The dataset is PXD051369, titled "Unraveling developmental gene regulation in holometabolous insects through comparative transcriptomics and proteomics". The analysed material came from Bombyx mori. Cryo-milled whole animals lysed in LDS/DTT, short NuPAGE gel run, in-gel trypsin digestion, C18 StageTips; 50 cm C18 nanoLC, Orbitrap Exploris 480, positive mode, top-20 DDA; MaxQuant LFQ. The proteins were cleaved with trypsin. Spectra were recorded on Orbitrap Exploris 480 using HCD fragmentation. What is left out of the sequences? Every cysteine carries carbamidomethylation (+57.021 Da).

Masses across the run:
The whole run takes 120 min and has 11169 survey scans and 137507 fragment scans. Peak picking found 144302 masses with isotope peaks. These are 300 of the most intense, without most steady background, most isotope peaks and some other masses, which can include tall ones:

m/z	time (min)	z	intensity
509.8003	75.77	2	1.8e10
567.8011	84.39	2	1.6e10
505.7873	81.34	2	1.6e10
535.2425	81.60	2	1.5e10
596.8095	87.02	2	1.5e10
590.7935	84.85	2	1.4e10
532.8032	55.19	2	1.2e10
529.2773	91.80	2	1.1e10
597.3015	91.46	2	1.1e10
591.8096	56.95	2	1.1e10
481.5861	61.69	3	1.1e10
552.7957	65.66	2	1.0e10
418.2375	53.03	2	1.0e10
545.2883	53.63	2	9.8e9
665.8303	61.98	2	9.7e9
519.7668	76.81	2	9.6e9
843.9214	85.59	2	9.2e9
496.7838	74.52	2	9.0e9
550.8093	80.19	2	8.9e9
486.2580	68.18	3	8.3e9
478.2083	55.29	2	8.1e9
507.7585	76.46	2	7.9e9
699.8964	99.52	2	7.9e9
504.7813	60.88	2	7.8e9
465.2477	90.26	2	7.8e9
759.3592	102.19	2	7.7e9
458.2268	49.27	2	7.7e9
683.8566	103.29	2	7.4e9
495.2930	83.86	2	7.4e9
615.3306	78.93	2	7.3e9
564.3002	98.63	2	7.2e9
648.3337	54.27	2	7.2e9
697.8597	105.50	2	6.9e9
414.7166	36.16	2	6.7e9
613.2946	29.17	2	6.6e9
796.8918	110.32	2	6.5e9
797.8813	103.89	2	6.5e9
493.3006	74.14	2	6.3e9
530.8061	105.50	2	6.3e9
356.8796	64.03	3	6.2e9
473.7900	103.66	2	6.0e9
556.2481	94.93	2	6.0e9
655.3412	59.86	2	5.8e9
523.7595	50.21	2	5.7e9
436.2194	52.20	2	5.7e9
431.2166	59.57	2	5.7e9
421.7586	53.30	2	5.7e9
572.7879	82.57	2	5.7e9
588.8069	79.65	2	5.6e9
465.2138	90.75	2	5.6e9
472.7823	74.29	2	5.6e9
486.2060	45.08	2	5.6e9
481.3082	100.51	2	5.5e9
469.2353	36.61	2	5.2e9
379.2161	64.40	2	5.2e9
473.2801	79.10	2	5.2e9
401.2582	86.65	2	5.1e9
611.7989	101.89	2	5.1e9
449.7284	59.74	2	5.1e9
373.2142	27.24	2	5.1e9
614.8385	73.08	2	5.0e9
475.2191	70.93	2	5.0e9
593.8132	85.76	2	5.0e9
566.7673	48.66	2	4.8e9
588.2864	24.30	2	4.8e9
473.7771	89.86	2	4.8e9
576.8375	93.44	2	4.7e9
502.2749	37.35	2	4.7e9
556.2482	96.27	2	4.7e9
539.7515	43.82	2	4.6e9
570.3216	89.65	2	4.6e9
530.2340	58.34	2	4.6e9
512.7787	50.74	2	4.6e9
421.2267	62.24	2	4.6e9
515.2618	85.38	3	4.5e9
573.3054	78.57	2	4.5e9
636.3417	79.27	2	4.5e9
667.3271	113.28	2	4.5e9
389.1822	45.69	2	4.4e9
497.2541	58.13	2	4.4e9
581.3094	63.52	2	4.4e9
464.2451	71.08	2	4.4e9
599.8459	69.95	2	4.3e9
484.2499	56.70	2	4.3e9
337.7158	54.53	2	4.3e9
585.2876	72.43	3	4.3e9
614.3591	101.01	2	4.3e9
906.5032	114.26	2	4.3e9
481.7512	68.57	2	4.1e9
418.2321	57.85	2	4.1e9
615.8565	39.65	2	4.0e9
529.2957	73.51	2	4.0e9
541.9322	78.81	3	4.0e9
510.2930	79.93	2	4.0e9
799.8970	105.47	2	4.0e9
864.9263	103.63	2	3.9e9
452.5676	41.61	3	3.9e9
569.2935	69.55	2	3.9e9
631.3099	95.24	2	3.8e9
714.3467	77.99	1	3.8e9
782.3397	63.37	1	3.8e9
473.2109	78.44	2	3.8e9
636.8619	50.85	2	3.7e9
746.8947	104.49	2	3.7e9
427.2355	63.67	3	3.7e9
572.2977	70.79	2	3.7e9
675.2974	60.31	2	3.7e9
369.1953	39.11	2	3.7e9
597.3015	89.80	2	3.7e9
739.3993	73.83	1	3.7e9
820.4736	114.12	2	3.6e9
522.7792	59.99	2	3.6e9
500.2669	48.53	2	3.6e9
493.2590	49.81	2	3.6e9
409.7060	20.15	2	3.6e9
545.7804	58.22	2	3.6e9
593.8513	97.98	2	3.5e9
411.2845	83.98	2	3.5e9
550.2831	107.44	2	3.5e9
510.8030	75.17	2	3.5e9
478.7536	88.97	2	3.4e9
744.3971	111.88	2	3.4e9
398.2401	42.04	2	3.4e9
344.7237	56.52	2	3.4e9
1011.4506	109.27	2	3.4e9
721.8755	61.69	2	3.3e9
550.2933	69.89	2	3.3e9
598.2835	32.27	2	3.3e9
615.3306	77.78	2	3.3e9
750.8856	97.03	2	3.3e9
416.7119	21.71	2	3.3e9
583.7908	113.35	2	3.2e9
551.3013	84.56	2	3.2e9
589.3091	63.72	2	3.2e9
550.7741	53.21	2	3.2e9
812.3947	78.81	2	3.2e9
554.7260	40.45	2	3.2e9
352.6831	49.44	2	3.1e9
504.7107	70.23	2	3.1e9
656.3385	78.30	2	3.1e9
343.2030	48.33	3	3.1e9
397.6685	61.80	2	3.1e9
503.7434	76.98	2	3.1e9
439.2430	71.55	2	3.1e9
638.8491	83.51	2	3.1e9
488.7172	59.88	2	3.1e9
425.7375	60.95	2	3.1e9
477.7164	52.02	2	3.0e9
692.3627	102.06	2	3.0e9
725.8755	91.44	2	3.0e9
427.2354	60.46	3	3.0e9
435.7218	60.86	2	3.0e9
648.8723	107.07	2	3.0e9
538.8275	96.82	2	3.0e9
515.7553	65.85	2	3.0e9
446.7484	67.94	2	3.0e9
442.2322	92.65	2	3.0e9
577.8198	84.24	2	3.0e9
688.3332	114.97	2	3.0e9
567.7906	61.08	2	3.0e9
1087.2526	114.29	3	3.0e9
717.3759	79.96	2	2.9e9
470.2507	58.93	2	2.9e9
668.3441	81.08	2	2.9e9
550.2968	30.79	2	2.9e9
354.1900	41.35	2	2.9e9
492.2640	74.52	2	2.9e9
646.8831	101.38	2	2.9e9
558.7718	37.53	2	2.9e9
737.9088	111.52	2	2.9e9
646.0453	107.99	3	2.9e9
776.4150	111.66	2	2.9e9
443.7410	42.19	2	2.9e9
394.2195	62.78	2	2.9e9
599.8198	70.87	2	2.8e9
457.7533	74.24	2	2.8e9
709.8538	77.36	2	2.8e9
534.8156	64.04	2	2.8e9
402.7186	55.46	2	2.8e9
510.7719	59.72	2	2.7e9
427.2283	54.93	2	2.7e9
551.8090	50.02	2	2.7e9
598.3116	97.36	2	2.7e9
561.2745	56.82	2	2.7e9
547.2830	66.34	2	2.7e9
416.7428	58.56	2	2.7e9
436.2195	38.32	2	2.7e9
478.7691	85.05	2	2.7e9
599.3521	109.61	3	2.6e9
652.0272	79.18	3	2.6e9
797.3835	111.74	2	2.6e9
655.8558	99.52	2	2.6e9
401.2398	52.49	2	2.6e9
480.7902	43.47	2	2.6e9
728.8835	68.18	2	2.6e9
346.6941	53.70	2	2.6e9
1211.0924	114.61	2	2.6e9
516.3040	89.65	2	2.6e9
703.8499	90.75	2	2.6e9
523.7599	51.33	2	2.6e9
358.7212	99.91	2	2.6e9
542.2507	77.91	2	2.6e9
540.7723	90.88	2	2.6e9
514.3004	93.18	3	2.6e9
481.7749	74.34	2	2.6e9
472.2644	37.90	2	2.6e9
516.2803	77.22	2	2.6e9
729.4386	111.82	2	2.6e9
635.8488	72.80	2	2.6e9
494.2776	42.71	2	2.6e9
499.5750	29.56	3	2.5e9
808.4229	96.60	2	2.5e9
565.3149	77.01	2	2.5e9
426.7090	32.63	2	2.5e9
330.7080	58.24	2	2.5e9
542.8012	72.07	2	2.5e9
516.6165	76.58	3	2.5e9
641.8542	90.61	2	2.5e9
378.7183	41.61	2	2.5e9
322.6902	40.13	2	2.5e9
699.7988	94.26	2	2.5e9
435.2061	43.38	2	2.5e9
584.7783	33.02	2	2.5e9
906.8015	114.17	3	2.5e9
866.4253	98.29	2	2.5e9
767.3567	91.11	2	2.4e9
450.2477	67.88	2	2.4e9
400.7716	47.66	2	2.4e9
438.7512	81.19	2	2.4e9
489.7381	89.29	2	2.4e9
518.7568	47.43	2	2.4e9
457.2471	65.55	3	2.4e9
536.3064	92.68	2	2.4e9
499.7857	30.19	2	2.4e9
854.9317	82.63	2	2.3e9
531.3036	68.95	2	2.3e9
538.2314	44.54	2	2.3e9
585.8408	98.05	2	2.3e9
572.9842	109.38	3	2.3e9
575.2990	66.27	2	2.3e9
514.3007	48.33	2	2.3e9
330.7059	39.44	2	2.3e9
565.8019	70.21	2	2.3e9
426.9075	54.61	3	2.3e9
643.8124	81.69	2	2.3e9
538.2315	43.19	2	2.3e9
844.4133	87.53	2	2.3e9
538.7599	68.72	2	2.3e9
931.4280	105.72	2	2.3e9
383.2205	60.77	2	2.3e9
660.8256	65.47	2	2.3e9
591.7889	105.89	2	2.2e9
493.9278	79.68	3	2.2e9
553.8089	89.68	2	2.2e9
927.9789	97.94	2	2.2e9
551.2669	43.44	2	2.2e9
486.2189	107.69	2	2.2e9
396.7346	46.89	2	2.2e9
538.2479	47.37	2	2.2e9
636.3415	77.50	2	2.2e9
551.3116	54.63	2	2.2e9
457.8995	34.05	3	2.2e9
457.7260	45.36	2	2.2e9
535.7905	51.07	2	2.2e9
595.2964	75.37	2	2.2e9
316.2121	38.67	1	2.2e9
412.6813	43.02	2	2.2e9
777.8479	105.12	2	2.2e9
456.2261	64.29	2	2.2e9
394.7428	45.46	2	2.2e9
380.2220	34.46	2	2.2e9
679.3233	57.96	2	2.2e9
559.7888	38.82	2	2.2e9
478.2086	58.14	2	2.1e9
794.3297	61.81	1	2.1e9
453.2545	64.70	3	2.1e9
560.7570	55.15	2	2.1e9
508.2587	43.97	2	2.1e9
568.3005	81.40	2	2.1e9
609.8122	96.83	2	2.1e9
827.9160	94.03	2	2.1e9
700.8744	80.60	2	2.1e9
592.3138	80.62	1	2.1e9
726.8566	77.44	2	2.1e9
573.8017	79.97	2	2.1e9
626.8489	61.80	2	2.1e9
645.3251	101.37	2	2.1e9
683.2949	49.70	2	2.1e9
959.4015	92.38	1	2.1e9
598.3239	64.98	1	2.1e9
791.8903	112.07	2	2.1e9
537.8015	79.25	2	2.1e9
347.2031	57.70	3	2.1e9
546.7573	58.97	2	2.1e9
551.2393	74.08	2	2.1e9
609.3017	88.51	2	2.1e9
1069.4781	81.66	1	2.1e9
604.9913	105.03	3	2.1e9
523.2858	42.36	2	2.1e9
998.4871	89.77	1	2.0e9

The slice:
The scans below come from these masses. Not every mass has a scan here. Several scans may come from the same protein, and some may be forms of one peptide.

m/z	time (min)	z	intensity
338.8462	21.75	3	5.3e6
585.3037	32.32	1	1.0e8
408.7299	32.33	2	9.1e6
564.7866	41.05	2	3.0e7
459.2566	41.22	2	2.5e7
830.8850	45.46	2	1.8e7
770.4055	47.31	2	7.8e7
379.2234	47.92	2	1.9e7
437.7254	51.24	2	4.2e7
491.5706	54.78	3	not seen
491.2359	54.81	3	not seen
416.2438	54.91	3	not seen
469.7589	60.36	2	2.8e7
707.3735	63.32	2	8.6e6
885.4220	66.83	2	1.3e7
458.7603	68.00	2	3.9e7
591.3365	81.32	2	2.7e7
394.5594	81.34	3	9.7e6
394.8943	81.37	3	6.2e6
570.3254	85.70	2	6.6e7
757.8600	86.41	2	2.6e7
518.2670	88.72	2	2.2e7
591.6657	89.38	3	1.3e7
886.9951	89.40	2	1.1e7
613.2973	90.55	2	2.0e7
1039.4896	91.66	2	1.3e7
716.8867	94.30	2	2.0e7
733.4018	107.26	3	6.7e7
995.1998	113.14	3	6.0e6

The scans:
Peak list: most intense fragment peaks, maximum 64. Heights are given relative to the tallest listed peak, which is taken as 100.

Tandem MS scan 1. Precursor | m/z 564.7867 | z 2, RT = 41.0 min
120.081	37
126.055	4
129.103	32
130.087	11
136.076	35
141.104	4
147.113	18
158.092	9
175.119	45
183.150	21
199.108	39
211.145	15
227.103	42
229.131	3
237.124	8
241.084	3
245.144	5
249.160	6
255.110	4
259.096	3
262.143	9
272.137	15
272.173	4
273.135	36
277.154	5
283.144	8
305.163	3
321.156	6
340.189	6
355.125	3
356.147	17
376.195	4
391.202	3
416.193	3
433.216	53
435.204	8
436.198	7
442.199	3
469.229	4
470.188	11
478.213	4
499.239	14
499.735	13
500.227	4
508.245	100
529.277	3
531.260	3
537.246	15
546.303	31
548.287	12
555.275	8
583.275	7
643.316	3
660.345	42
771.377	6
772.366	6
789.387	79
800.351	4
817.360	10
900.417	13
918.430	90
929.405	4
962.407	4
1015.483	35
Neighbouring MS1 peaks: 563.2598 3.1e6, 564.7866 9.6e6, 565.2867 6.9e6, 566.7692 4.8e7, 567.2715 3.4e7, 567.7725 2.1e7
Peptide call: LPEENIGNSR 99%
From: Fatty acid synthase (A0A8R2R2F9)
Peaks accounted for:
175.119	y1
376.195	y3
433.216	y4
546.303	y5
660.345	y6
789.387	y7
918.430	y8
1015.483	y9
508.245	y9++
211.145	b2
340.189	b3
469.229	b4
583.275	b5
158.092	y1-NH3
416.193	y4-NH3
529.277	y5-NH3
643.316	y6-NH3
771.377	y7-H2O
772.366	y7-NH3
900.417	y8-H2O
499.239	y9-H2O++
499.735	y9-NH3++
183.150	a2
555.275	a5
199.108	int(PE-CO)
227.103	int(PE)
356.147	int(PEE)
470.188	int(PEEN)

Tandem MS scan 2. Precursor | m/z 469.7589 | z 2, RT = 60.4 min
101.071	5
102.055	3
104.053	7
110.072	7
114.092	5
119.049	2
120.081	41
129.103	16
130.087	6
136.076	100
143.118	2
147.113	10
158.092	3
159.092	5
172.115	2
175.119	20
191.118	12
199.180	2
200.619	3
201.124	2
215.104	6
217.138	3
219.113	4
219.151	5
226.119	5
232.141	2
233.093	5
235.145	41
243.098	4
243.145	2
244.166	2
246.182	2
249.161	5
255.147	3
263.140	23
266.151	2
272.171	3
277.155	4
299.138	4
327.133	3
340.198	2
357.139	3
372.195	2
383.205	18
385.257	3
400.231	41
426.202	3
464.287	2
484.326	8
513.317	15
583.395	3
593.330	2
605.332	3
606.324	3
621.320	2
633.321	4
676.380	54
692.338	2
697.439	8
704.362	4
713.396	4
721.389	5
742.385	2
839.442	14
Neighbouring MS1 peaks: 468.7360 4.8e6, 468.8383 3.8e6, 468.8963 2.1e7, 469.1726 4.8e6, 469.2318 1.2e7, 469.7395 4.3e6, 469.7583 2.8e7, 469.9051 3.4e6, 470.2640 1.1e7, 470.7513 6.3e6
Peptide call: VYYLPGAR 99%
From: Fatty acid synthase (A0A8R2R2F9)
Peaks accounted for:
175.119	y1
400.231	y4
200.619	y4++
513.317	y5
676.380	y6
839.442	y7
263.140	b2
426.202	b3
158.092	y1-NH3
383.205	y4-NH3
235.145	a2
226.119	int(PGA)
249.161	int(YL-CO)
277.155	int(YL)
299.138	int(YY-CO)
327.133	int(YY)
136.076	imm. Y

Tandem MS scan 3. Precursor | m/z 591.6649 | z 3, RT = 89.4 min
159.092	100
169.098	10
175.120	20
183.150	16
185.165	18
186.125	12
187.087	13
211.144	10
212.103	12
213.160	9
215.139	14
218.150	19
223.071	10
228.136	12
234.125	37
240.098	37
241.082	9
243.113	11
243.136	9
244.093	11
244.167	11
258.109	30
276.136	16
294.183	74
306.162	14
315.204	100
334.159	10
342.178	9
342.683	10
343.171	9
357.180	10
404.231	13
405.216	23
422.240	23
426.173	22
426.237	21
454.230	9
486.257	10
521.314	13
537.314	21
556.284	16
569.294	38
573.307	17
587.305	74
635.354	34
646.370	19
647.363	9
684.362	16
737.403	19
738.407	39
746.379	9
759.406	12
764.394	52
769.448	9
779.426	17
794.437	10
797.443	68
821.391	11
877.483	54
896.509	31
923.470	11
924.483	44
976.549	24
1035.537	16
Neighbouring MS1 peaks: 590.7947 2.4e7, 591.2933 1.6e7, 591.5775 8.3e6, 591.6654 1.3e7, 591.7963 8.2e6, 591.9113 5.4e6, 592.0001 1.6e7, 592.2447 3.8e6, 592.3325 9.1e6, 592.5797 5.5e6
Peptide call: KLEDTPIVLENVQFK 99%
From: Fatty acid synthase (A0A8R2R2F9)
Peaks accounted for:
294.183	y2
422.240	y3
521.314	y4
635.354	y5
764.394	y6
877.483	y7
976.549	y8
486.257	b4
587.305	b5
684.362	b6
342.683	b6++
797.443	b7
896.509	b8
404.231	y3-H2O
405.216	y3-NH3
746.379	y6-H2O
569.294	b5-H2O
779.426	b7-H2O
769.448	a7
342.178	int(NVQ)
357.180	int(LEN)

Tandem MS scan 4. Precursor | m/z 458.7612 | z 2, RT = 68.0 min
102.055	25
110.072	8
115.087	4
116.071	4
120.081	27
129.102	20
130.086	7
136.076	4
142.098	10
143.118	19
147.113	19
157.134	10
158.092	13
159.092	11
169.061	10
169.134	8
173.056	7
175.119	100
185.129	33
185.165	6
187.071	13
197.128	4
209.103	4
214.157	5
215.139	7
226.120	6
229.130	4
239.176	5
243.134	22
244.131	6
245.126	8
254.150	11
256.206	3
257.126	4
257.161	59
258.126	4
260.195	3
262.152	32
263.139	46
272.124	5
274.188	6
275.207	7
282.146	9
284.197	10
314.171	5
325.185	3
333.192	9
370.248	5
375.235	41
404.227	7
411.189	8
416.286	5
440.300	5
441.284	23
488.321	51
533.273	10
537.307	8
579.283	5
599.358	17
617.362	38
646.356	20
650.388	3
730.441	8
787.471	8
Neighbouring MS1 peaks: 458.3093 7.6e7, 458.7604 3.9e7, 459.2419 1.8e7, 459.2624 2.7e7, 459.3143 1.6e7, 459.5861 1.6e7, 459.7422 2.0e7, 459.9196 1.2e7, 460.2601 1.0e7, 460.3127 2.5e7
Peptide call: EGLELISR 99%
From: Fatty acid synthase (A0A8R2R2F9)
Peaks accounted for:
175.119	y1
262.152	y2
375.235	y3
488.321	y4
617.362	y5
730.441	y6
787.471	y7
187.071	b2
158.092	y1-NH3
245.126	y2-NH3
599.358	y5-H2O
169.061	b2-H2O
282.146	b3-H2O
411.189	b4-H2O
102.055	a1
215.139	int(LE-CO)
243.134	int(LE)
Looks chimeric with: DGVIEAWK/2 at m/z 459.24, with y1 147.113, b2 173.056, b3 272.124, y2 333.192, y3 404.227, y4 533.273, y5 646.356

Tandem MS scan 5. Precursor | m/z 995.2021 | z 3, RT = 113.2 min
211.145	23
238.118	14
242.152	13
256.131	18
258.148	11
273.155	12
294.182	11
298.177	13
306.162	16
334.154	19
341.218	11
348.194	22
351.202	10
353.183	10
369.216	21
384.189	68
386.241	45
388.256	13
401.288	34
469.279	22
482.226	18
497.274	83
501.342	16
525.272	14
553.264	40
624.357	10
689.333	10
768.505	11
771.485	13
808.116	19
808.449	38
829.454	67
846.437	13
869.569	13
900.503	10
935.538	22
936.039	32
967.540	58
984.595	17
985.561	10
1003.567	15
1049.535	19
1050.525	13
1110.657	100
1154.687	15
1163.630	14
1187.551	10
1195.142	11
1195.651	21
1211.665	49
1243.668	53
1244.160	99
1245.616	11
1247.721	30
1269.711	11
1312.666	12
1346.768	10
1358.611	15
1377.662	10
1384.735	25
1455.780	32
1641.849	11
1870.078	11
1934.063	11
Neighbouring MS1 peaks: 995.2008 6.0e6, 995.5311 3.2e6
Peptide call: LPSAQPPSAEAPPVFM[+15.9949]VHPIEGVVDLLR with an M+1 precursor 85%; or something else 15%
From: Fatty acid synthase (A0A8R2R2F9)
Peaks accounted for:
401.288	y3
771.485	y7
386.241	y7++
900.503	y8
1110.657	y10
1247.721	y11
624.357	y11++
1346.768	y12
1934.063	y17
967.540	y17++
1195.142	y22++
1243.668	y23++
211.145	b2
298.177	b3
369.216	b4
497.274	b5
1049.535	b11
1870.078	y17-CH4SO
935.538	y17-CH4SO++
1211.665	y23-CH4SO++
351.202	b4-H2O
341.218	a4
469.279	a5
238.118	int(PSA-H2O)
256.131	int(PSA)
294.182	int(PPV)
353.183	int(PPSA)
384.189	int(PSAQ)
482.226	int(PPSAE)
553.264	int(PPSAEA)
936.039	y17-CH4SO++ M+1
1195.651	y22++ M+1
1244.160	y23++ M+1

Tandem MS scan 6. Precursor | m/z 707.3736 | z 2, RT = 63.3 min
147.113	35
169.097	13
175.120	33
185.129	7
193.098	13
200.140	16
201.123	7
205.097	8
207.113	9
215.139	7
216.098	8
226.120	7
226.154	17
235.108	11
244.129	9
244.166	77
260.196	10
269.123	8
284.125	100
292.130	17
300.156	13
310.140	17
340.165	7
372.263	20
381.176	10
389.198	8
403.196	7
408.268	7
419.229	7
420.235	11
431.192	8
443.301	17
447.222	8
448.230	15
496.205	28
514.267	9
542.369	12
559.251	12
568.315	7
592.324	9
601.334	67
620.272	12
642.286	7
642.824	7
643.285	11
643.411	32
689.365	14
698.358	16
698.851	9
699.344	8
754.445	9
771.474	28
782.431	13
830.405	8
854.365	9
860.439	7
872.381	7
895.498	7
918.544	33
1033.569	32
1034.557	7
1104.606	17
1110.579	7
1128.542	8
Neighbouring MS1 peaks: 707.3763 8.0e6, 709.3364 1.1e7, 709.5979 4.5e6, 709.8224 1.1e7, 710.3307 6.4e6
Peptide call: [-17.0265]-QTPADFQTVAKPK 99%
From: Fatty acid synthase (A0A8R2R2F9)
Peaks accounted for:
147.113	y1
244.166	y2
372.263	y3
443.301	y4
542.369	y5
643.411	y6
771.474	y7
918.544	y8
1033.569	y9
1104.606	y10
601.334	y11++
310.140	b3
381.176	b4
496.205	b5
872.381	b8
226.154	y2-H2O
754.445	y7-NH3
592.324	y11-H2O++
292.130	b3-H2O
854.365	b8-H2O
169.097	int(PA)
200.140	int(AK)
201.123	int(TV)
284.125	int(PAD)
431.192	int(PADF)
559.251	int(PADFQ)

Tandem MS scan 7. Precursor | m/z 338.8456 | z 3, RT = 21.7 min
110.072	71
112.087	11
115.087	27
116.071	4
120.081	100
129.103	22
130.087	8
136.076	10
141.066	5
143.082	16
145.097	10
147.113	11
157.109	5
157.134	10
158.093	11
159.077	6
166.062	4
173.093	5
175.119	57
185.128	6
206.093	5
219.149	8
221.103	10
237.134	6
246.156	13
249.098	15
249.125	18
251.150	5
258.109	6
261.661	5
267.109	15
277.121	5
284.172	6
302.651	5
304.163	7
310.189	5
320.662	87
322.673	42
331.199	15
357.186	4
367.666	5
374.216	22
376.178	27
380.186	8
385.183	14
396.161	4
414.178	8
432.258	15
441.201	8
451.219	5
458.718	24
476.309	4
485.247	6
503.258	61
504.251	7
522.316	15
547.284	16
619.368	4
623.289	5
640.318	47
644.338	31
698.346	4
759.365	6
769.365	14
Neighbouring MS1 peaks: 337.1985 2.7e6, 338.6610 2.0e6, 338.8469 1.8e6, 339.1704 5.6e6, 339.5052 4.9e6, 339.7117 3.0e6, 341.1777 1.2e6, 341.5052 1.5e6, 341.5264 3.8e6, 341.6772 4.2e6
Peptide call: LAADPDKER 99%
From: Fatty acid synthase (A0A8R2R2F9)
Peaks accounted for:
175.119	y1
304.163	y2
432.258	y3
547.284	y4
644.338	y5
322.673	y5++
759.365	y6
380.186	y6++
451.219	y8++
185.128	b2
157.109	y1-H2O
158.093	y1-NH3
157.134	a2
258.109	int(AAD)
112.087	imm. R-NH3

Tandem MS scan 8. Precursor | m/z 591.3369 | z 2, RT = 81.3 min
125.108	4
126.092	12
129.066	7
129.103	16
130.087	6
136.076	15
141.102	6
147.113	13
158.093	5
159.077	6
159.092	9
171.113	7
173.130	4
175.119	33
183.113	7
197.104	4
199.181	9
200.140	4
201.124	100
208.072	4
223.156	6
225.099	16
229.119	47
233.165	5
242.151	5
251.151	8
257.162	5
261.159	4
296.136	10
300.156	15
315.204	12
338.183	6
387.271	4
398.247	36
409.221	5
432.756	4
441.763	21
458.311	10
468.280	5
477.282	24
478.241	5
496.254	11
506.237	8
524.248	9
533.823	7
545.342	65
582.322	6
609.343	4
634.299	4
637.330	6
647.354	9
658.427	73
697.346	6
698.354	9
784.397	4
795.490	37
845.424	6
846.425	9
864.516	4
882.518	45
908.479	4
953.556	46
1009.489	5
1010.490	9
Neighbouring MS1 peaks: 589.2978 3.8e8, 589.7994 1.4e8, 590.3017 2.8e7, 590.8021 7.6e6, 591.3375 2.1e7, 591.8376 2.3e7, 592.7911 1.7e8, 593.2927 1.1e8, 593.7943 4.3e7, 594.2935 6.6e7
Peptide call: DIASHLSALVR 99%
From: Fatty acid synthase (A0A8R2R2F9)
Peaks accounted for:
175.119	y1
387.271	y3
458.311	y4
545.342	y5
658.427	y6
795.490	y7
398.247	y7++
882.518	y8
441.763	y8++
953.556	y9
477.282	y9++
533.823	y10++
229.119	b2
300.156	b3
524.248	b5
637.330	b6
908.479	b9
158.093	y1-NH3
257.162	y2-NH3
432.756	y8-H2O++
468.280	y9-H2O++
506.237	b5-H2O
201.124	a2
496.254	a5
159.077	int(AS)
197.104	int(SH-CO)
223.156	int(HL-CO)
225.099	int(SH)
251.151	int(HL)
296.136	int(ASH)
338.183	int(SHL)
409.221	int(IASH)

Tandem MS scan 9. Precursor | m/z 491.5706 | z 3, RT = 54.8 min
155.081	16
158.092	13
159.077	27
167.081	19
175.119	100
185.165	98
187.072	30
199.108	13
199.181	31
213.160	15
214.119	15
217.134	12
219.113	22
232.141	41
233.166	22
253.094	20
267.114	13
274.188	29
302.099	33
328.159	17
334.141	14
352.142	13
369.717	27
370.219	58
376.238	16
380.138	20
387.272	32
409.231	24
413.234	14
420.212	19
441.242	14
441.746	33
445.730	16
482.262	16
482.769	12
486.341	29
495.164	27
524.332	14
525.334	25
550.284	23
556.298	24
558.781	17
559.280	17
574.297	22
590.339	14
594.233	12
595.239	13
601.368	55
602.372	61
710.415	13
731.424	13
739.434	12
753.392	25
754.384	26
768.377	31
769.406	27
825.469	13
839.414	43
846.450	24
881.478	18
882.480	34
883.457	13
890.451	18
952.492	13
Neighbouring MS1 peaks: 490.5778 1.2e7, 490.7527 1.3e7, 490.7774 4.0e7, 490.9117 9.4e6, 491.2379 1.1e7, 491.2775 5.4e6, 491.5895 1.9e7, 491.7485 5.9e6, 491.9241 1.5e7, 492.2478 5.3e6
Peptide call: ADDAFIAGHNIDGR with an M+1 precursor 99%
From: Fatty acid synthase (A0A8R2R2F9)
Peaks accounted for:
175.119	y1
232.141	y2
574.297	y5
768.377	y7
839.414	y8
420.212	y8++
952.492	y9
550.284	y10++
187.072	b2
302.099	b3
158.092	y1-NH3
159.077	a2
334.141	int(DAF)

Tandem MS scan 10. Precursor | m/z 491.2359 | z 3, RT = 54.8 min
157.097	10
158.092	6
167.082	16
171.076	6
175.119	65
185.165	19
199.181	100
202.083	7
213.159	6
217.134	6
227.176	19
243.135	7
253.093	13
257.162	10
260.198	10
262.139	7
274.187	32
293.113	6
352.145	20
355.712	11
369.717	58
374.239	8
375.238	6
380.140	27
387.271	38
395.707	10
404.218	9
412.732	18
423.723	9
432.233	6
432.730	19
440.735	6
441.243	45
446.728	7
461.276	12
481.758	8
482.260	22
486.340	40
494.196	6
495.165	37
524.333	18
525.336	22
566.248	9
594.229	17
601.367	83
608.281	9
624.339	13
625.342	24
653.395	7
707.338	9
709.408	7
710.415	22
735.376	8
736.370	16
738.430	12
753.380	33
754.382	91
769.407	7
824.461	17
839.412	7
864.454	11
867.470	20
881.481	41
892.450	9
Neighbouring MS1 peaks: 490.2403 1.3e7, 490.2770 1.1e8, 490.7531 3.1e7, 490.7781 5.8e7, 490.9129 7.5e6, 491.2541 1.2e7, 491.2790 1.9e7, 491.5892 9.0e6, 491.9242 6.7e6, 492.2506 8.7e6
Peptide call: ADDAFIAGHNIDGR 55%; or something else 45%
From: Fatty acid synthase (A0A8R2R2F9), if the peptide is right
Peaks accounted for:
175.119	y1
839.412	y8
158.092	y1-NH3

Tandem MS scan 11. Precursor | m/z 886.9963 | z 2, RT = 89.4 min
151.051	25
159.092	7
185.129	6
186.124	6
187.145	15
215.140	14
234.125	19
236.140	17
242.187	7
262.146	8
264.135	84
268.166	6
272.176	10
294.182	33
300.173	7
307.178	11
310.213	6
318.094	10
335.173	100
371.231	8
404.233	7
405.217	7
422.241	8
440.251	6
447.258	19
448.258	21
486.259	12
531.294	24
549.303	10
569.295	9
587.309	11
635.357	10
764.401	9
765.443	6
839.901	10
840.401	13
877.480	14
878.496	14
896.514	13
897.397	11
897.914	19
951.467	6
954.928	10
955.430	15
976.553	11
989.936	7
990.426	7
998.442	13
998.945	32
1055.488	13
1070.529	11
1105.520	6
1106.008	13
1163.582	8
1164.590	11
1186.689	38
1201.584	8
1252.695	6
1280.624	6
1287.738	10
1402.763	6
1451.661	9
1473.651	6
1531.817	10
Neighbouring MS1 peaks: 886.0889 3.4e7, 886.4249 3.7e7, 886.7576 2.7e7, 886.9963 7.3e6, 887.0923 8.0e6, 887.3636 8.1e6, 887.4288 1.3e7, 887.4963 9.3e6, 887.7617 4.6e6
The same neutral mass as scan 3, in a different charge state and at about the same time. Recurring here: that scan's b5, b8, y2, y3, y5, y6, y7 and y8.
Peptide call: KLEDTPIVLENVQFK 99%
From: Fatty acid synthase (A0A8R2R2F9)
Peaks accounted for:
294.182	y2
422.241	y3
635.357	y5
764.401	y6
877.480	y7
976.553	y8
1186.689	y10
1287.738	y11
1402.763	y12
1531.817	y13
242.187	b2
371.231	b3
486.259	b4
587.309	b5
896.514	b8
1252.695	b11
404.233	y3-H2O
405.217	y3-NH3
569.295	b5-H2O
440.251	b8-NH3++
878.496	precursor-NH3++
310.213	int(PIV)

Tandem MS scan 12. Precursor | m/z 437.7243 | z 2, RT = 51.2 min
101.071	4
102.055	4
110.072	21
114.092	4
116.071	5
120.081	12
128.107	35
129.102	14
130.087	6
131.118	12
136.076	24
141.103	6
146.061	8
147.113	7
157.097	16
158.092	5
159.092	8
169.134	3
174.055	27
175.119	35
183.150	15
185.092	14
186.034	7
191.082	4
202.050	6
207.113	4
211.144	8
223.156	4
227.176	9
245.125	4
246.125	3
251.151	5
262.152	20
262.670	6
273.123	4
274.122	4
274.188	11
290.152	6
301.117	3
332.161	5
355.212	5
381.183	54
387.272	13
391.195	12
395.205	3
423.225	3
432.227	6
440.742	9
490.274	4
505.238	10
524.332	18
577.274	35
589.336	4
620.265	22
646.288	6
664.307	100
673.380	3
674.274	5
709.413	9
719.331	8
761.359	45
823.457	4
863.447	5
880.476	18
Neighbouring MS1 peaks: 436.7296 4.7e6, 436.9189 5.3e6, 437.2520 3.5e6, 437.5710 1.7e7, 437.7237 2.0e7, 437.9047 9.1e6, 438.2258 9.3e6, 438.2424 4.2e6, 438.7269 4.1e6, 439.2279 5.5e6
Peptide call: LPSWESR 99%
From: Fatty acid synthase (A0A8R2R2F9)
Peaks accounted for:
175.119	y1
262.152	y2
391.195	y3
577.274	y4
664.307	y5
761.359	y6
381.183	y6++
211.144	b2
158.092	y1-NH3
245.125	y2-NH3
183.150	a2
157.097	int(PS-CO)
185.092	int(PS)
102.055	imm. E
159.092	imm. W

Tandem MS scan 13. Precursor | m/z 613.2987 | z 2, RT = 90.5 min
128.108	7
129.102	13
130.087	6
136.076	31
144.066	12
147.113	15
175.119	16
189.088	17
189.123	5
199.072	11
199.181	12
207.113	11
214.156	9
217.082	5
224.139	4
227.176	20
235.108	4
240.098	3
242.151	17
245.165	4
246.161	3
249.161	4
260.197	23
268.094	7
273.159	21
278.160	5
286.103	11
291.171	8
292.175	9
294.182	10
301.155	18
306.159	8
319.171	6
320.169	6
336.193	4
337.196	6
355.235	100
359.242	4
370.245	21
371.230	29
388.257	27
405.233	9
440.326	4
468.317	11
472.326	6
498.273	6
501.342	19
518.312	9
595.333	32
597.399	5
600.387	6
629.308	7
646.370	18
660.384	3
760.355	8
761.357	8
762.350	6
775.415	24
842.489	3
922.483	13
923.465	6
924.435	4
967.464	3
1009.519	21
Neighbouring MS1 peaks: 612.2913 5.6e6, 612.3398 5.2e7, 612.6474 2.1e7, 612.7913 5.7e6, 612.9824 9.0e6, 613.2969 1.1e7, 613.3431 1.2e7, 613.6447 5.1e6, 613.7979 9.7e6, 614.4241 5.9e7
Peptide call: DTSFEQLVMR 99%
From: Fatty acid synthase (A0A8R2R2F9)
Peaks accounted for:
175.119	y1
306.159	y2
405.233	y3
518.312	y4
646.370	y5
775.415	y6
922.483	y7
1009.519	y8
217.082	b2
199.072	b2-H2O
286.103	b3-H2O
189.088	a2

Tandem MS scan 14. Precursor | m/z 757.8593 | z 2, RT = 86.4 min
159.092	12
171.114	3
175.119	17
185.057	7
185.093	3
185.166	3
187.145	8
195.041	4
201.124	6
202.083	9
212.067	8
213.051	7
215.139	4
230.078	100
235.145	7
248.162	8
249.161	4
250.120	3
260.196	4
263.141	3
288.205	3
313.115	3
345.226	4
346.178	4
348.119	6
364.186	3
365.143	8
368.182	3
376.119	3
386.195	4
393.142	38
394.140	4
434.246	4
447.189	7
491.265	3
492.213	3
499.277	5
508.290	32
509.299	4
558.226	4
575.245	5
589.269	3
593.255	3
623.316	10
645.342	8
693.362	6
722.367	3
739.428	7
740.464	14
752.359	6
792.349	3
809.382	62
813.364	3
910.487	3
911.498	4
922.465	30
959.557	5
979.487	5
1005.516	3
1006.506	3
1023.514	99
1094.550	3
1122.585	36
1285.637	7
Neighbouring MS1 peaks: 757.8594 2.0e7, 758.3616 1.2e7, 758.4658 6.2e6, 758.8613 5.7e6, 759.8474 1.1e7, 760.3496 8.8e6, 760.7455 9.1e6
Peptide call: DNYVTLGEDYGLR 99%
From: Fatty acid synthase (A0A8R2R2F9)
Peaks accounted for:
175.119	y1
288.205	y2
345.226	y3
508.290	y4
623.316	y5
752.359	y6
809.382	y7
922.465	y8
1023.514	y9
1122.585	y10
1285.637	y11
230.078	b2
393.142	b3
492.213	b4
593.255	b5
491.265	y4-NH3
792.349	y7-NH3
212.067	b2-H2O
213.051	b2-NH3
376.119	b3-NH3
575.245	b5-H2O
202.083	a2
365.143	a3
171.114	int(LG)
187.145	int(TL-CO)
201.124	int(VT)
215.139	int(TL)
235.145	int(YV-CO)
263.141	int(YV)
346.178	int(YVT-H2O)
364.186	int(YVT)

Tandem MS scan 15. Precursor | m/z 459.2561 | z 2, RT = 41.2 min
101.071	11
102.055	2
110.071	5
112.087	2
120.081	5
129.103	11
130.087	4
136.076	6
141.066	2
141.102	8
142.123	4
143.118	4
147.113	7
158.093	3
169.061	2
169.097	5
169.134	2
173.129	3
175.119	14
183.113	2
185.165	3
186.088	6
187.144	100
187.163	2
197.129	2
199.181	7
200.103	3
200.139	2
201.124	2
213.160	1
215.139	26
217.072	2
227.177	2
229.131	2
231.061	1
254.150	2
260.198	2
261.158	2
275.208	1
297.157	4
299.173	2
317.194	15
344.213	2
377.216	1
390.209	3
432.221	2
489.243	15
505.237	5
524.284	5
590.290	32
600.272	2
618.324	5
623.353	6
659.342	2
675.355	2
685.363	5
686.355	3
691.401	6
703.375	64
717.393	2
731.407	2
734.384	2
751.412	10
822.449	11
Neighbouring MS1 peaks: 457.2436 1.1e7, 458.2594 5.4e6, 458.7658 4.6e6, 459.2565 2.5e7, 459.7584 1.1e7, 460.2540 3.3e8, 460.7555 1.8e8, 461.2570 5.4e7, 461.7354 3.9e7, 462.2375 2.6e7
Peptide call: TILTGDAAR 99%
From: Fatty acid synthase (A0A8R2R2F9)
Peaks accounted for:
175.119	y1
317.194	y3
432.221	y4
489.243	y5
590.290	y6
703.375	y7
215.139	b2
158.093	y1-NH3
229.131	y2-NH3
685.363	y7-H2O
686.355	y7-NH3
197.129	b2-H2O
187.144	a2
199.181	int(IL-CO)
227.177	int(IL)
112.087	imm. R-NH3

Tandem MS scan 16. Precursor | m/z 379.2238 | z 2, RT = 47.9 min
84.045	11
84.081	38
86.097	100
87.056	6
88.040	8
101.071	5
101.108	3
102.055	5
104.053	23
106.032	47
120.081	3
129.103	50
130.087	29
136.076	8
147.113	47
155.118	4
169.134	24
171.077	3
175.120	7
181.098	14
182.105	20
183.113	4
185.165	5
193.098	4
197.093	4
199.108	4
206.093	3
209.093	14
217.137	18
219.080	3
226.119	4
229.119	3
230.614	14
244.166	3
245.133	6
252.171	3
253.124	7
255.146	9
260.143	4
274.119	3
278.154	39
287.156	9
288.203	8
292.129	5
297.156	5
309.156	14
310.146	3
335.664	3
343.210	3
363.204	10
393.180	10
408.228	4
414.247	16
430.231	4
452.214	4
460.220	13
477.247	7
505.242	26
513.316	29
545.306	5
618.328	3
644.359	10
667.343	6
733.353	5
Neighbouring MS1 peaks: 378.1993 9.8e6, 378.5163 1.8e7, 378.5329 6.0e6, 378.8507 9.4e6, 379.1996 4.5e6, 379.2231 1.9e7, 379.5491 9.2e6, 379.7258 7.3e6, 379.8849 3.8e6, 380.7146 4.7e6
Peptide call: LMVAAPR 95%
From: Fatty acid synthase (A0A8R2R2F9)
Peaks accounted for:
175.120	y1
343.210	y3
414.247	y4
513.316	y5
644.359	y6
245.133	b2
255.146	y2-NH3
217.137	a2
86.097	imm. L/I
104.053	imm. M

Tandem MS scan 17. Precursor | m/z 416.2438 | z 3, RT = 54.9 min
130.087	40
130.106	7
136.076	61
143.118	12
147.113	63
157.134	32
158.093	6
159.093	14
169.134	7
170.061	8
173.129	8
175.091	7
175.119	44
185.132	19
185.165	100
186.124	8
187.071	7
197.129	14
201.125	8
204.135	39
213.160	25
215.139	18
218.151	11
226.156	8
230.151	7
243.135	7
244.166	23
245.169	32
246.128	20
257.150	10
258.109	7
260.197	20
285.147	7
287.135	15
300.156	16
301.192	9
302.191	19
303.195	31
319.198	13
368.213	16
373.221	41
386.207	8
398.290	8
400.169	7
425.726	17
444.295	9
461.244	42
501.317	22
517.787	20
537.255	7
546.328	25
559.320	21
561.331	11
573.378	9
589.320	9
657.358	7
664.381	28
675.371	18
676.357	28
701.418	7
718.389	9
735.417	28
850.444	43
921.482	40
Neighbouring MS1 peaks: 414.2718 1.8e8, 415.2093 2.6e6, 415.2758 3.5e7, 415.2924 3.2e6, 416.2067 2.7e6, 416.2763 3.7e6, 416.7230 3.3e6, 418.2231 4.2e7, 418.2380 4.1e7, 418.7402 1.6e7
Peptide call: LVIADAYKPTR 99%
From: Fatty acid synthase (A0A8R2R2F9)
Peaks accounted for:
175.119	y1
373.221	y3
501.317	y4
664.381	y5
735.417	y6
368.213	y6++
850.444	y7
425.726	y7++
921.482	y8
461.244	y8++
517.787	y9++
213.160	b2
158.093	y1-NH3
718.389	y6-NH3
185.165	a2
187.071	int(AD)
226.156	int(KP)
258.109	int(ADA)
300.156	int(IAD)
136.076	imm. Y

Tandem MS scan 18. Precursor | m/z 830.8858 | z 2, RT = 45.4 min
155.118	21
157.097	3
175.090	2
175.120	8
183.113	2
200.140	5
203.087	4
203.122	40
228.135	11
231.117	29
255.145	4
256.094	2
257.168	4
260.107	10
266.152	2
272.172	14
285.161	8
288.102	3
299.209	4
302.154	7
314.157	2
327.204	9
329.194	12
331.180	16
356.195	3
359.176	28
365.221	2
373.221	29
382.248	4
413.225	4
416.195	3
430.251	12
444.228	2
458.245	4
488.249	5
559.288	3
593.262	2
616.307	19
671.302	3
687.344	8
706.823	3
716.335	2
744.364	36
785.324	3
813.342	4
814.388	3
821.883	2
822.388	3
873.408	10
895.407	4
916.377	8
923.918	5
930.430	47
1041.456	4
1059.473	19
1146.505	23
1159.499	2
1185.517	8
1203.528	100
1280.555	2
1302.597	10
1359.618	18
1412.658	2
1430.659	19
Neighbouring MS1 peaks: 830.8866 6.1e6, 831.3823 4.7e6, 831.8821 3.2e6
Peptide call: VMAGVGSEGEGAGADTPR 99%
From: Fatty acid synthase (A0A8R2R2F9)
Peaks accounted for:
175.120	y1
272.172	y2
373.221	y3
488.249	y4
559.288	y5
616.307	y6
687.344	y7
744.364	y8
873.408	y9
930.430	y10
1059.473	y11
1146.505	y12
1203.528	y13
1302.597	y14
1359.618	y15
1430.659	y16
231.117	b2
302.154	b3
359.176	b4
458.245	b5
255.145	y2-NH3
356.195	y3-NH3
1041.456	y11-H2O
1185.517	y13-H2O
593.262	y13-H2O++
671.302	y15-H2O++
706.823	y16-H2O++
203.122	a2
331.180	a4
430.251	a5
821.883	precursor-H2O++
157.097	int(GV)
175.090	int(MA-CO)
203.087	int(MA)
228.135	int(AGV)
260.107	int(MAG)
822.388	precursor-H2O++ M+1

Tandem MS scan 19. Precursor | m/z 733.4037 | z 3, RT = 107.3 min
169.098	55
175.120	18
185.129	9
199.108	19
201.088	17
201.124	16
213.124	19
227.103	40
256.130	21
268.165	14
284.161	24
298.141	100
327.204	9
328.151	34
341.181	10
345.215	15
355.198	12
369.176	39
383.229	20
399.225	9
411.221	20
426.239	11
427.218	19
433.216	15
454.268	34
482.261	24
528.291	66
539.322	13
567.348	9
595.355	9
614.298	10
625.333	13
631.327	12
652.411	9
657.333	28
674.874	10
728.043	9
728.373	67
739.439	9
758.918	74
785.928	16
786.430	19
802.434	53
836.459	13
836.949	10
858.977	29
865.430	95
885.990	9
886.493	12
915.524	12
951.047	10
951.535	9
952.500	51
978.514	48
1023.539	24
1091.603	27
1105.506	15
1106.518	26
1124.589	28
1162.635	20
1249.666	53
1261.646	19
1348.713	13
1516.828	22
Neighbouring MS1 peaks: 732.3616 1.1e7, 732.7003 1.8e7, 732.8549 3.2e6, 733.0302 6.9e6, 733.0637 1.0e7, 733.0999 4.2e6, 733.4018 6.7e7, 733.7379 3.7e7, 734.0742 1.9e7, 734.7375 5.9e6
Peptide call: APEALLSPAVSALLHAEPQQR 99%
From: Fatty acid synthase (A0A8R2R2F9)
Peaks accounted for:
175.120	y1
528.291	y4
657.333	y5
728.373	y6
865.430	y7
433.216	y7++
978.514	y8
1091.603	y9
1162.635	y10
1249.666	y11
625.333	y11++
674.874	y12++
1516.828	y14
758.918	y14++
802.434	y15++
858.977	y16++
915.524	y17++
951.047	y18++
169.098	b2
298.141	b3
369.176	b4
482.261	b5
341.181	a4
454.268	a5
185.129	int(AL)
199.108	int(PE-CO)
201.088	int(EA)
201.124	int(LS)
227.103	int(PE)
256.130	int(SPA)
268.165	int(PAV)
355.198	int(SPAV)
426.239	int(PAVSA)
539.322	int(PAVSAL)

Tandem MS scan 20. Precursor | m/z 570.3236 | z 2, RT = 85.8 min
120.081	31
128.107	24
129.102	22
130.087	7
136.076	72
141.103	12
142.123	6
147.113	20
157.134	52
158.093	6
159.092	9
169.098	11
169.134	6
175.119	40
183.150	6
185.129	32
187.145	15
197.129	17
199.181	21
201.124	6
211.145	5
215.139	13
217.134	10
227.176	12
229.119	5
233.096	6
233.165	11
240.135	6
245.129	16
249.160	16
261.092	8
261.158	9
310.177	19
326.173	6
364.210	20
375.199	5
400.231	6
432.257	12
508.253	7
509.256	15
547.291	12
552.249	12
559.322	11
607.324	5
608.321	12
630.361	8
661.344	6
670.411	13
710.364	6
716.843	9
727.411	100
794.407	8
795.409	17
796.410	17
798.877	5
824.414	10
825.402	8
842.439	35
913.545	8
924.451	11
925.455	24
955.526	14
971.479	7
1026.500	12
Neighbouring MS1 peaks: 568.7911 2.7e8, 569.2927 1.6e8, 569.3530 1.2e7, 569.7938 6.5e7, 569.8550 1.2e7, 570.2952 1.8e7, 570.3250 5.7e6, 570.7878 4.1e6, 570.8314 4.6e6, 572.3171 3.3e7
Peptide call: ALIDPAALAER 99%
From: Fatty acid synthase (A0A8R2R2F9)
Peaks accounted for:
175.119	y1
375.199	y3
559.322	y5
630.361	y6
727.411	y7
364.210	y7++
842.439	y8
955.526	y9
185.129	b2
158.093	y1-NH3
157.134	a2
240.135	int(PAA)
326.173	int(IDP)

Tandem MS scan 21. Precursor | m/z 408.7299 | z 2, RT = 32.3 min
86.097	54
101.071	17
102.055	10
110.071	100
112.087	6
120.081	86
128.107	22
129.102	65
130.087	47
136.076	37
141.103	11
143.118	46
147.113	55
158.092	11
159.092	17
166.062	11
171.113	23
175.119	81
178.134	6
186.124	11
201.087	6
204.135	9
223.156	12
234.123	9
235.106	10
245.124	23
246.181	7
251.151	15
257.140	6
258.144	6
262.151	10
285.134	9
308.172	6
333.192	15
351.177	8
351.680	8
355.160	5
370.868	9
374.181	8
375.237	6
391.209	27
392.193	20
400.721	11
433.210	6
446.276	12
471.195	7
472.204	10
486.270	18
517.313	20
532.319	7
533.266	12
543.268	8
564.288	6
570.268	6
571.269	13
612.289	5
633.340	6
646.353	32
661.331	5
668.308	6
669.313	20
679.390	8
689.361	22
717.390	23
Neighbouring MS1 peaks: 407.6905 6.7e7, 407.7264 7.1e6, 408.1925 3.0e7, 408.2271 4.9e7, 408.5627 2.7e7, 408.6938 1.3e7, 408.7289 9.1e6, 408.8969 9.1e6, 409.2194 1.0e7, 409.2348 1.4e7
Peptide call: VAEAALSR 90%
From: Fatty acid synthase (A0A8R2R2F9)
Peaks accounted for:
175.119	y1
262.151	y2
375.237	y3
446.276	y4
517.313	y5
646.353	y6
717.390	y7
171.113	b2
158.092	y1-NH3
245.124	y2-NH3
143.118	a2
86.097	imm. L/I
102.055	imm. E
112.087	imm. R-NH3

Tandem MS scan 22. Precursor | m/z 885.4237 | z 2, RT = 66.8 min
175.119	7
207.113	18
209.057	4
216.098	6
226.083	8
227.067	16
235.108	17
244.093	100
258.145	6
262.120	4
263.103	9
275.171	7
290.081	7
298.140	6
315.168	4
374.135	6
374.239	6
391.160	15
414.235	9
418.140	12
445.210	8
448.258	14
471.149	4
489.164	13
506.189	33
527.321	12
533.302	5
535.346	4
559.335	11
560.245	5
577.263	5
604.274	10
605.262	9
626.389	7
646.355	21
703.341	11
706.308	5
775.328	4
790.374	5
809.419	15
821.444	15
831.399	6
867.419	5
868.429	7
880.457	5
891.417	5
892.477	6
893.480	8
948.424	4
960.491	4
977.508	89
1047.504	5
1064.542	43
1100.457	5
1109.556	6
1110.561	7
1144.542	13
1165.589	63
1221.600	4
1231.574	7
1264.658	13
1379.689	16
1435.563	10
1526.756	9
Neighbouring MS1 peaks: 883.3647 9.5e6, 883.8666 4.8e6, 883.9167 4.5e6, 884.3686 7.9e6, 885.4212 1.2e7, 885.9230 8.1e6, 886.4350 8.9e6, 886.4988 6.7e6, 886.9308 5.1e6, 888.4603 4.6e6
Peptide call: DQFDVTSPAYSGQVQK 99%
From: Fatty acid synthase (A0A8R2R2F9)
Peaks accounted for:
275.171	y2
374.239	y3
646.355	y6
809.419	y7
880.457	y8
977.508	y9
1064.542	y10
1165.589	y11
1264.658	y12
1379.689	y13
1526.756	y14
244.093	b2
391.160	b3
506.189	b4
605.262	b5
706.308	b6
258.145	y2-NH3
960.491	y9-NH3
226.083	b2-H2O
227.067	b2-NH3
374.135	b3-NH3
489.164	b4-NH3
775.328	b7-H2O
216.098	a2
577.263	a5
207.113	int(AY-CO)
235.108	int(AY)
263.103	int(FD)
604.274	int(PAYSGQ)

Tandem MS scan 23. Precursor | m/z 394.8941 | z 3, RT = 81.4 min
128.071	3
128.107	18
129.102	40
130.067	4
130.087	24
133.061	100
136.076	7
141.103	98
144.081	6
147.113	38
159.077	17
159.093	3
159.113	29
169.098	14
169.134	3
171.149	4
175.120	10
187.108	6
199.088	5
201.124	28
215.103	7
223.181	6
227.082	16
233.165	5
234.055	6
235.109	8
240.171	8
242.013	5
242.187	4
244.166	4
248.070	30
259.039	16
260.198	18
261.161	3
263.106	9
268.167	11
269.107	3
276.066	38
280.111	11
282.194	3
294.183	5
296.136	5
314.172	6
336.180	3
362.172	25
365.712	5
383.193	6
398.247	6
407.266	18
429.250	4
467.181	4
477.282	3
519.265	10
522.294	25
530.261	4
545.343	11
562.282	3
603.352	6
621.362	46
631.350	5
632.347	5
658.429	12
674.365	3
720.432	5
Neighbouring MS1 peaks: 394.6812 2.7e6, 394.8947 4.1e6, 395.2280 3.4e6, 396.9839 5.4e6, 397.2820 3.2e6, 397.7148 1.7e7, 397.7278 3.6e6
Peptide call: DIASHLSALVR with an M+1 precursor 55%; or something else 45%
From: Fatty acid synthase (A0A8R2R2F9), if the peptide is right
Peaks accounted for:
175.120	y1
545.343	y5
658.429	y6
398.247	y7++
477.282	y9++
201.124	a2

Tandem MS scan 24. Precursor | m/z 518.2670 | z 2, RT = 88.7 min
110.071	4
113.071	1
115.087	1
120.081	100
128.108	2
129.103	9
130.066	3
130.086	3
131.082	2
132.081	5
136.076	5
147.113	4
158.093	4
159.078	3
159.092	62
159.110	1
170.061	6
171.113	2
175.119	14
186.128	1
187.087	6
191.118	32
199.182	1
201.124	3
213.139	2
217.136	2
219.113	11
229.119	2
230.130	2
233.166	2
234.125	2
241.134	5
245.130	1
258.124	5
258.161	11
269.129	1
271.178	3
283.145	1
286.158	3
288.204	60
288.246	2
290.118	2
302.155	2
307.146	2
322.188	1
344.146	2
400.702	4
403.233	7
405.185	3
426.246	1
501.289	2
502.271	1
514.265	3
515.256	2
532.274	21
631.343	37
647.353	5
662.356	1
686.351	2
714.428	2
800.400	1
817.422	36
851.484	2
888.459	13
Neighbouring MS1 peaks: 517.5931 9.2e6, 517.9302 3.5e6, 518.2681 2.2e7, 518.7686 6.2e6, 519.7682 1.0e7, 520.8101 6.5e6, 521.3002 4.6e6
Peptide call: FAWVEDLR 99%
From: Fatty acid synthase (A0A8R2R2F9)
Peaks accounted for:
175.119	y1
288.204	y2
403.233	y3
532.274	y4
631.343	y5
817.422	y6
888.459	y7
219.113	b2
158.093	y1-NH3
271.178	y2-NH3
514.265	y4-H2O
258.124	y4-NH3++
800.400	y6-NH3
400.702	y6-NH3++
191.118	a2
201.124	int(VE-CO)
229.119	int(VE)
258.161	int(WV-CO)
286.158	int(WV)
344.146	int(VED)
120.081	imm. F
159.092	imm. W

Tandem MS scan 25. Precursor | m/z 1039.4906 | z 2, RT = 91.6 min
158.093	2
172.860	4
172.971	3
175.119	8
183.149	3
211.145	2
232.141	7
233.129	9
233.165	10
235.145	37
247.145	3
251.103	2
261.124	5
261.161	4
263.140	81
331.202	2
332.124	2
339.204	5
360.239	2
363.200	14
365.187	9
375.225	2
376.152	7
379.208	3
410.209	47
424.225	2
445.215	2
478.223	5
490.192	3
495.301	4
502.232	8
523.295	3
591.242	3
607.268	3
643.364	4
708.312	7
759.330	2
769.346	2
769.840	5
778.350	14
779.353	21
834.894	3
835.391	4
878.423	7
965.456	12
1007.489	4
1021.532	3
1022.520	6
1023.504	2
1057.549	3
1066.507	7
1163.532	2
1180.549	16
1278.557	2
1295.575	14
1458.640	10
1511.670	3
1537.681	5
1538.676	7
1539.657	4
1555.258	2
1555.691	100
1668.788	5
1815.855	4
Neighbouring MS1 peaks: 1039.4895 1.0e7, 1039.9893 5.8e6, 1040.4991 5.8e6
Peptide call: YVFLPYDNTSVATEDTSR 99%
From: Fatty acid synthase (A0A8R2R2F9)
Peaks accounted for:
175.119	y1
363.200	y3
478.223	y4
607.268	y5
708.312	y6
779.353	y7
878.423	y8
965.456	y9
1066.507	y10
1180.549	y11
1295.575	y12
1458.640	y13
1555.691	y14
778.350	y14++
1668.788	y15
834.894	y15++
1815.855	y16
263.140	b2
410.209	b3
523.295	b4
158.093	y1-NH3
1163.532	y11-NH3
1278.557	y12-NH3
1537.681	y14-H2O
1538.676	y14-NH3
769.346	y14-H2O++
769.840	y14-NH3++
235.145	a2
495.301	a4
183.149	int(LP-CO)
211.145	int(LP)
233.129	int(PY-CO)
233.165	int(FL-CO)
247.145	int(VF)
261.124	int(PY)
261.161	int(FL)
376.152	int(PYD)
490.192	int(PYDN)
591.242	int(PYDNT)
835.391	y15++ M+1

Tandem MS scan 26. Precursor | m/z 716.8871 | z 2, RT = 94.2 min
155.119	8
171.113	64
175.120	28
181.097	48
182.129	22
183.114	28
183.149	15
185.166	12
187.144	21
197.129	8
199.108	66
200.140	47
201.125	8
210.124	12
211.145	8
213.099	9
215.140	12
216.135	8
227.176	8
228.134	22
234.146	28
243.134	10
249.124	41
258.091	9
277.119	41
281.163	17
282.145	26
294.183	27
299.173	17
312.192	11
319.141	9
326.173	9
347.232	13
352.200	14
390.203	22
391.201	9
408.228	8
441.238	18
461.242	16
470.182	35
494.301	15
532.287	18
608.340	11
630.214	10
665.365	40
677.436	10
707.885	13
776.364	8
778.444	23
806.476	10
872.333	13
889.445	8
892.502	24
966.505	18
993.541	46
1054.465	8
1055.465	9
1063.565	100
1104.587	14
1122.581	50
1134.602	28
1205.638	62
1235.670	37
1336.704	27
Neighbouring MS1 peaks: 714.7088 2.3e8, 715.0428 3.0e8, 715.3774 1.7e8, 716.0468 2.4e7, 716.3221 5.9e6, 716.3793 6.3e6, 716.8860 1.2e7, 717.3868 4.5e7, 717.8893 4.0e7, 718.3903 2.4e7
Peptide call: QVAAPCEYLLLR 99%
From: Fatty acid synthase (A0A8R2R2F9)
Peaks accounted for:
175.120	y1
677.436	y5
806.476	y6
966.505	y7
1063.565	y8
532.287	y8++
1134.602	y9
1205.638	y10
228.134	b2
299.173	b3
210.124	b2-H2O
281.163	b3-H2O
282.145	b3-NH3
352.200	b4-H2O
200.140	a2
707.885	precursor-H2O++
776.364	int(PCEYLL)

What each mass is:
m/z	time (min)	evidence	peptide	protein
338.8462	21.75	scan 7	LAADPDKER	Fatty acid synthase (A0A8R2R2F9)
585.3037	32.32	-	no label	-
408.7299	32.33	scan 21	VAEAALSR	Fatty acid synthase (A0A8R2R2F9)
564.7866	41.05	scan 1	LPEENIGNSR	Fatty acid synthase (A0A8R2R2F9)
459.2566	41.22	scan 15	TILTGDAAR	Fatty acid synthase (A0A8R2R2F9)
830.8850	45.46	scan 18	VMAGVGSEGEGAGADTPR	Fatty acid synthase (A0A8R2R2F9)
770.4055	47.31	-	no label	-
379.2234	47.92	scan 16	LMVAAPR	Fatty acid synthase (A0A8R2R2F9)
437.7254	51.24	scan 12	LPSWESR	Fatty acid synthase (A0A8R2R2F9)
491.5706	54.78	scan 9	ADDAFIAGHNIDGR with an M+1 precursor	Fatty acid synthase (A0A8R2R2F9)
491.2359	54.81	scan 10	ADDAFIAGHNIDGR (uncertain)	Fatty acid synthase (A0A8R2R2F9), if the peptide is right
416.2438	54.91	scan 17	LVIADAYKPTR	Fatty acid synthase (A0A8R2R2F9)
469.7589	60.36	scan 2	VYYLPGAR	Fatty acid synthase (A0A8R2R2F9)
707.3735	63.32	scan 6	[-17.0265]-QTPADFQTVAKPK	Fatty acid synthase (A0A8R2R2F9)
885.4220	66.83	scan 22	DQFDVTSPAYSGQVQK	Fatty acid synthase (A0A8R2R2F9)
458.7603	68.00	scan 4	EGLELISR	Fatty acid synthase (A0A8R2R2F9)
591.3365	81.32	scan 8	DIASHLSALVR	Fatty acid synthase (A0A8R2R2F9)
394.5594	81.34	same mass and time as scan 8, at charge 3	DIASHLSALVR	Fatty acid synthase (A0A8R2R2F9)
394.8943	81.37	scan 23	DIASHLSALVR with an M+1 precursor (uncertain)	Fatty acid synthase (A0A8R2R2F9), if the peptide is right
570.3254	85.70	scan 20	ALIDPAALAER	Fatty acid synthase (A0A8R2R2F9)
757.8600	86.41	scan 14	DNYVTLGEDYGLR	Fatty acid synthase (A0A8R2R2F9)
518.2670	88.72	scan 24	FAWVEDLR	Fatty acid synthase (A0A8R2R2F9)
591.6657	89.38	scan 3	KLEDTPIVLENVQFK	Fatty acid synthase (A0A8R2R2F9)
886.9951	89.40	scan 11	KLEDTPIVLENVQFK	Fatty acid synthase (A0A8R2R2F9)
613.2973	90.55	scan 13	DTSFEQLVMR	Fatty acid synthase (A0A8R2R2F9)
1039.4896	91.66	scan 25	YVFLPYDNTSVATEDTSR	Fatty acid synthase (A0A8R2R2F9)
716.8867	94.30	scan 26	QVAAPCEYLLLR	Fatty acid synthase (A0A8R2R2F9)
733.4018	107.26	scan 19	APEALLSPAVSALLHAEPQQR	Fatty acid synthase (A0A8R2R2F9)
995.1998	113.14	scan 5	LPSAQPPSAEAPPVFM[+15.9949]VHPIEGVVDLLR with an M+1 precursor	Fatty acid synthase (A0A8R2R2F9)

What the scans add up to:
- Scans 1, 2, 3, 4, 5, 6, 7, 8, 9, 11, 12, 13, 14, 15, 16, 17, 18, 19, 20, 21, 22, 24, 25 and 26: 23 peptides of Fatty acid synthase (A0A8R2R2F9). These scans cover residues 877-890, 913-927, 967-975, 1061-1071, 1118-1135, 1159-1187, 1277-1296, 1316-1323, 1365-1388, 1607-1626, 1764-1770, 1875-1887, 2079-2096, 2119-2146, 2283-2289, 2318-2328, 2341-2353 and 2371-2390 of its 2393 residues. Scans 10 and 23 may belong here too.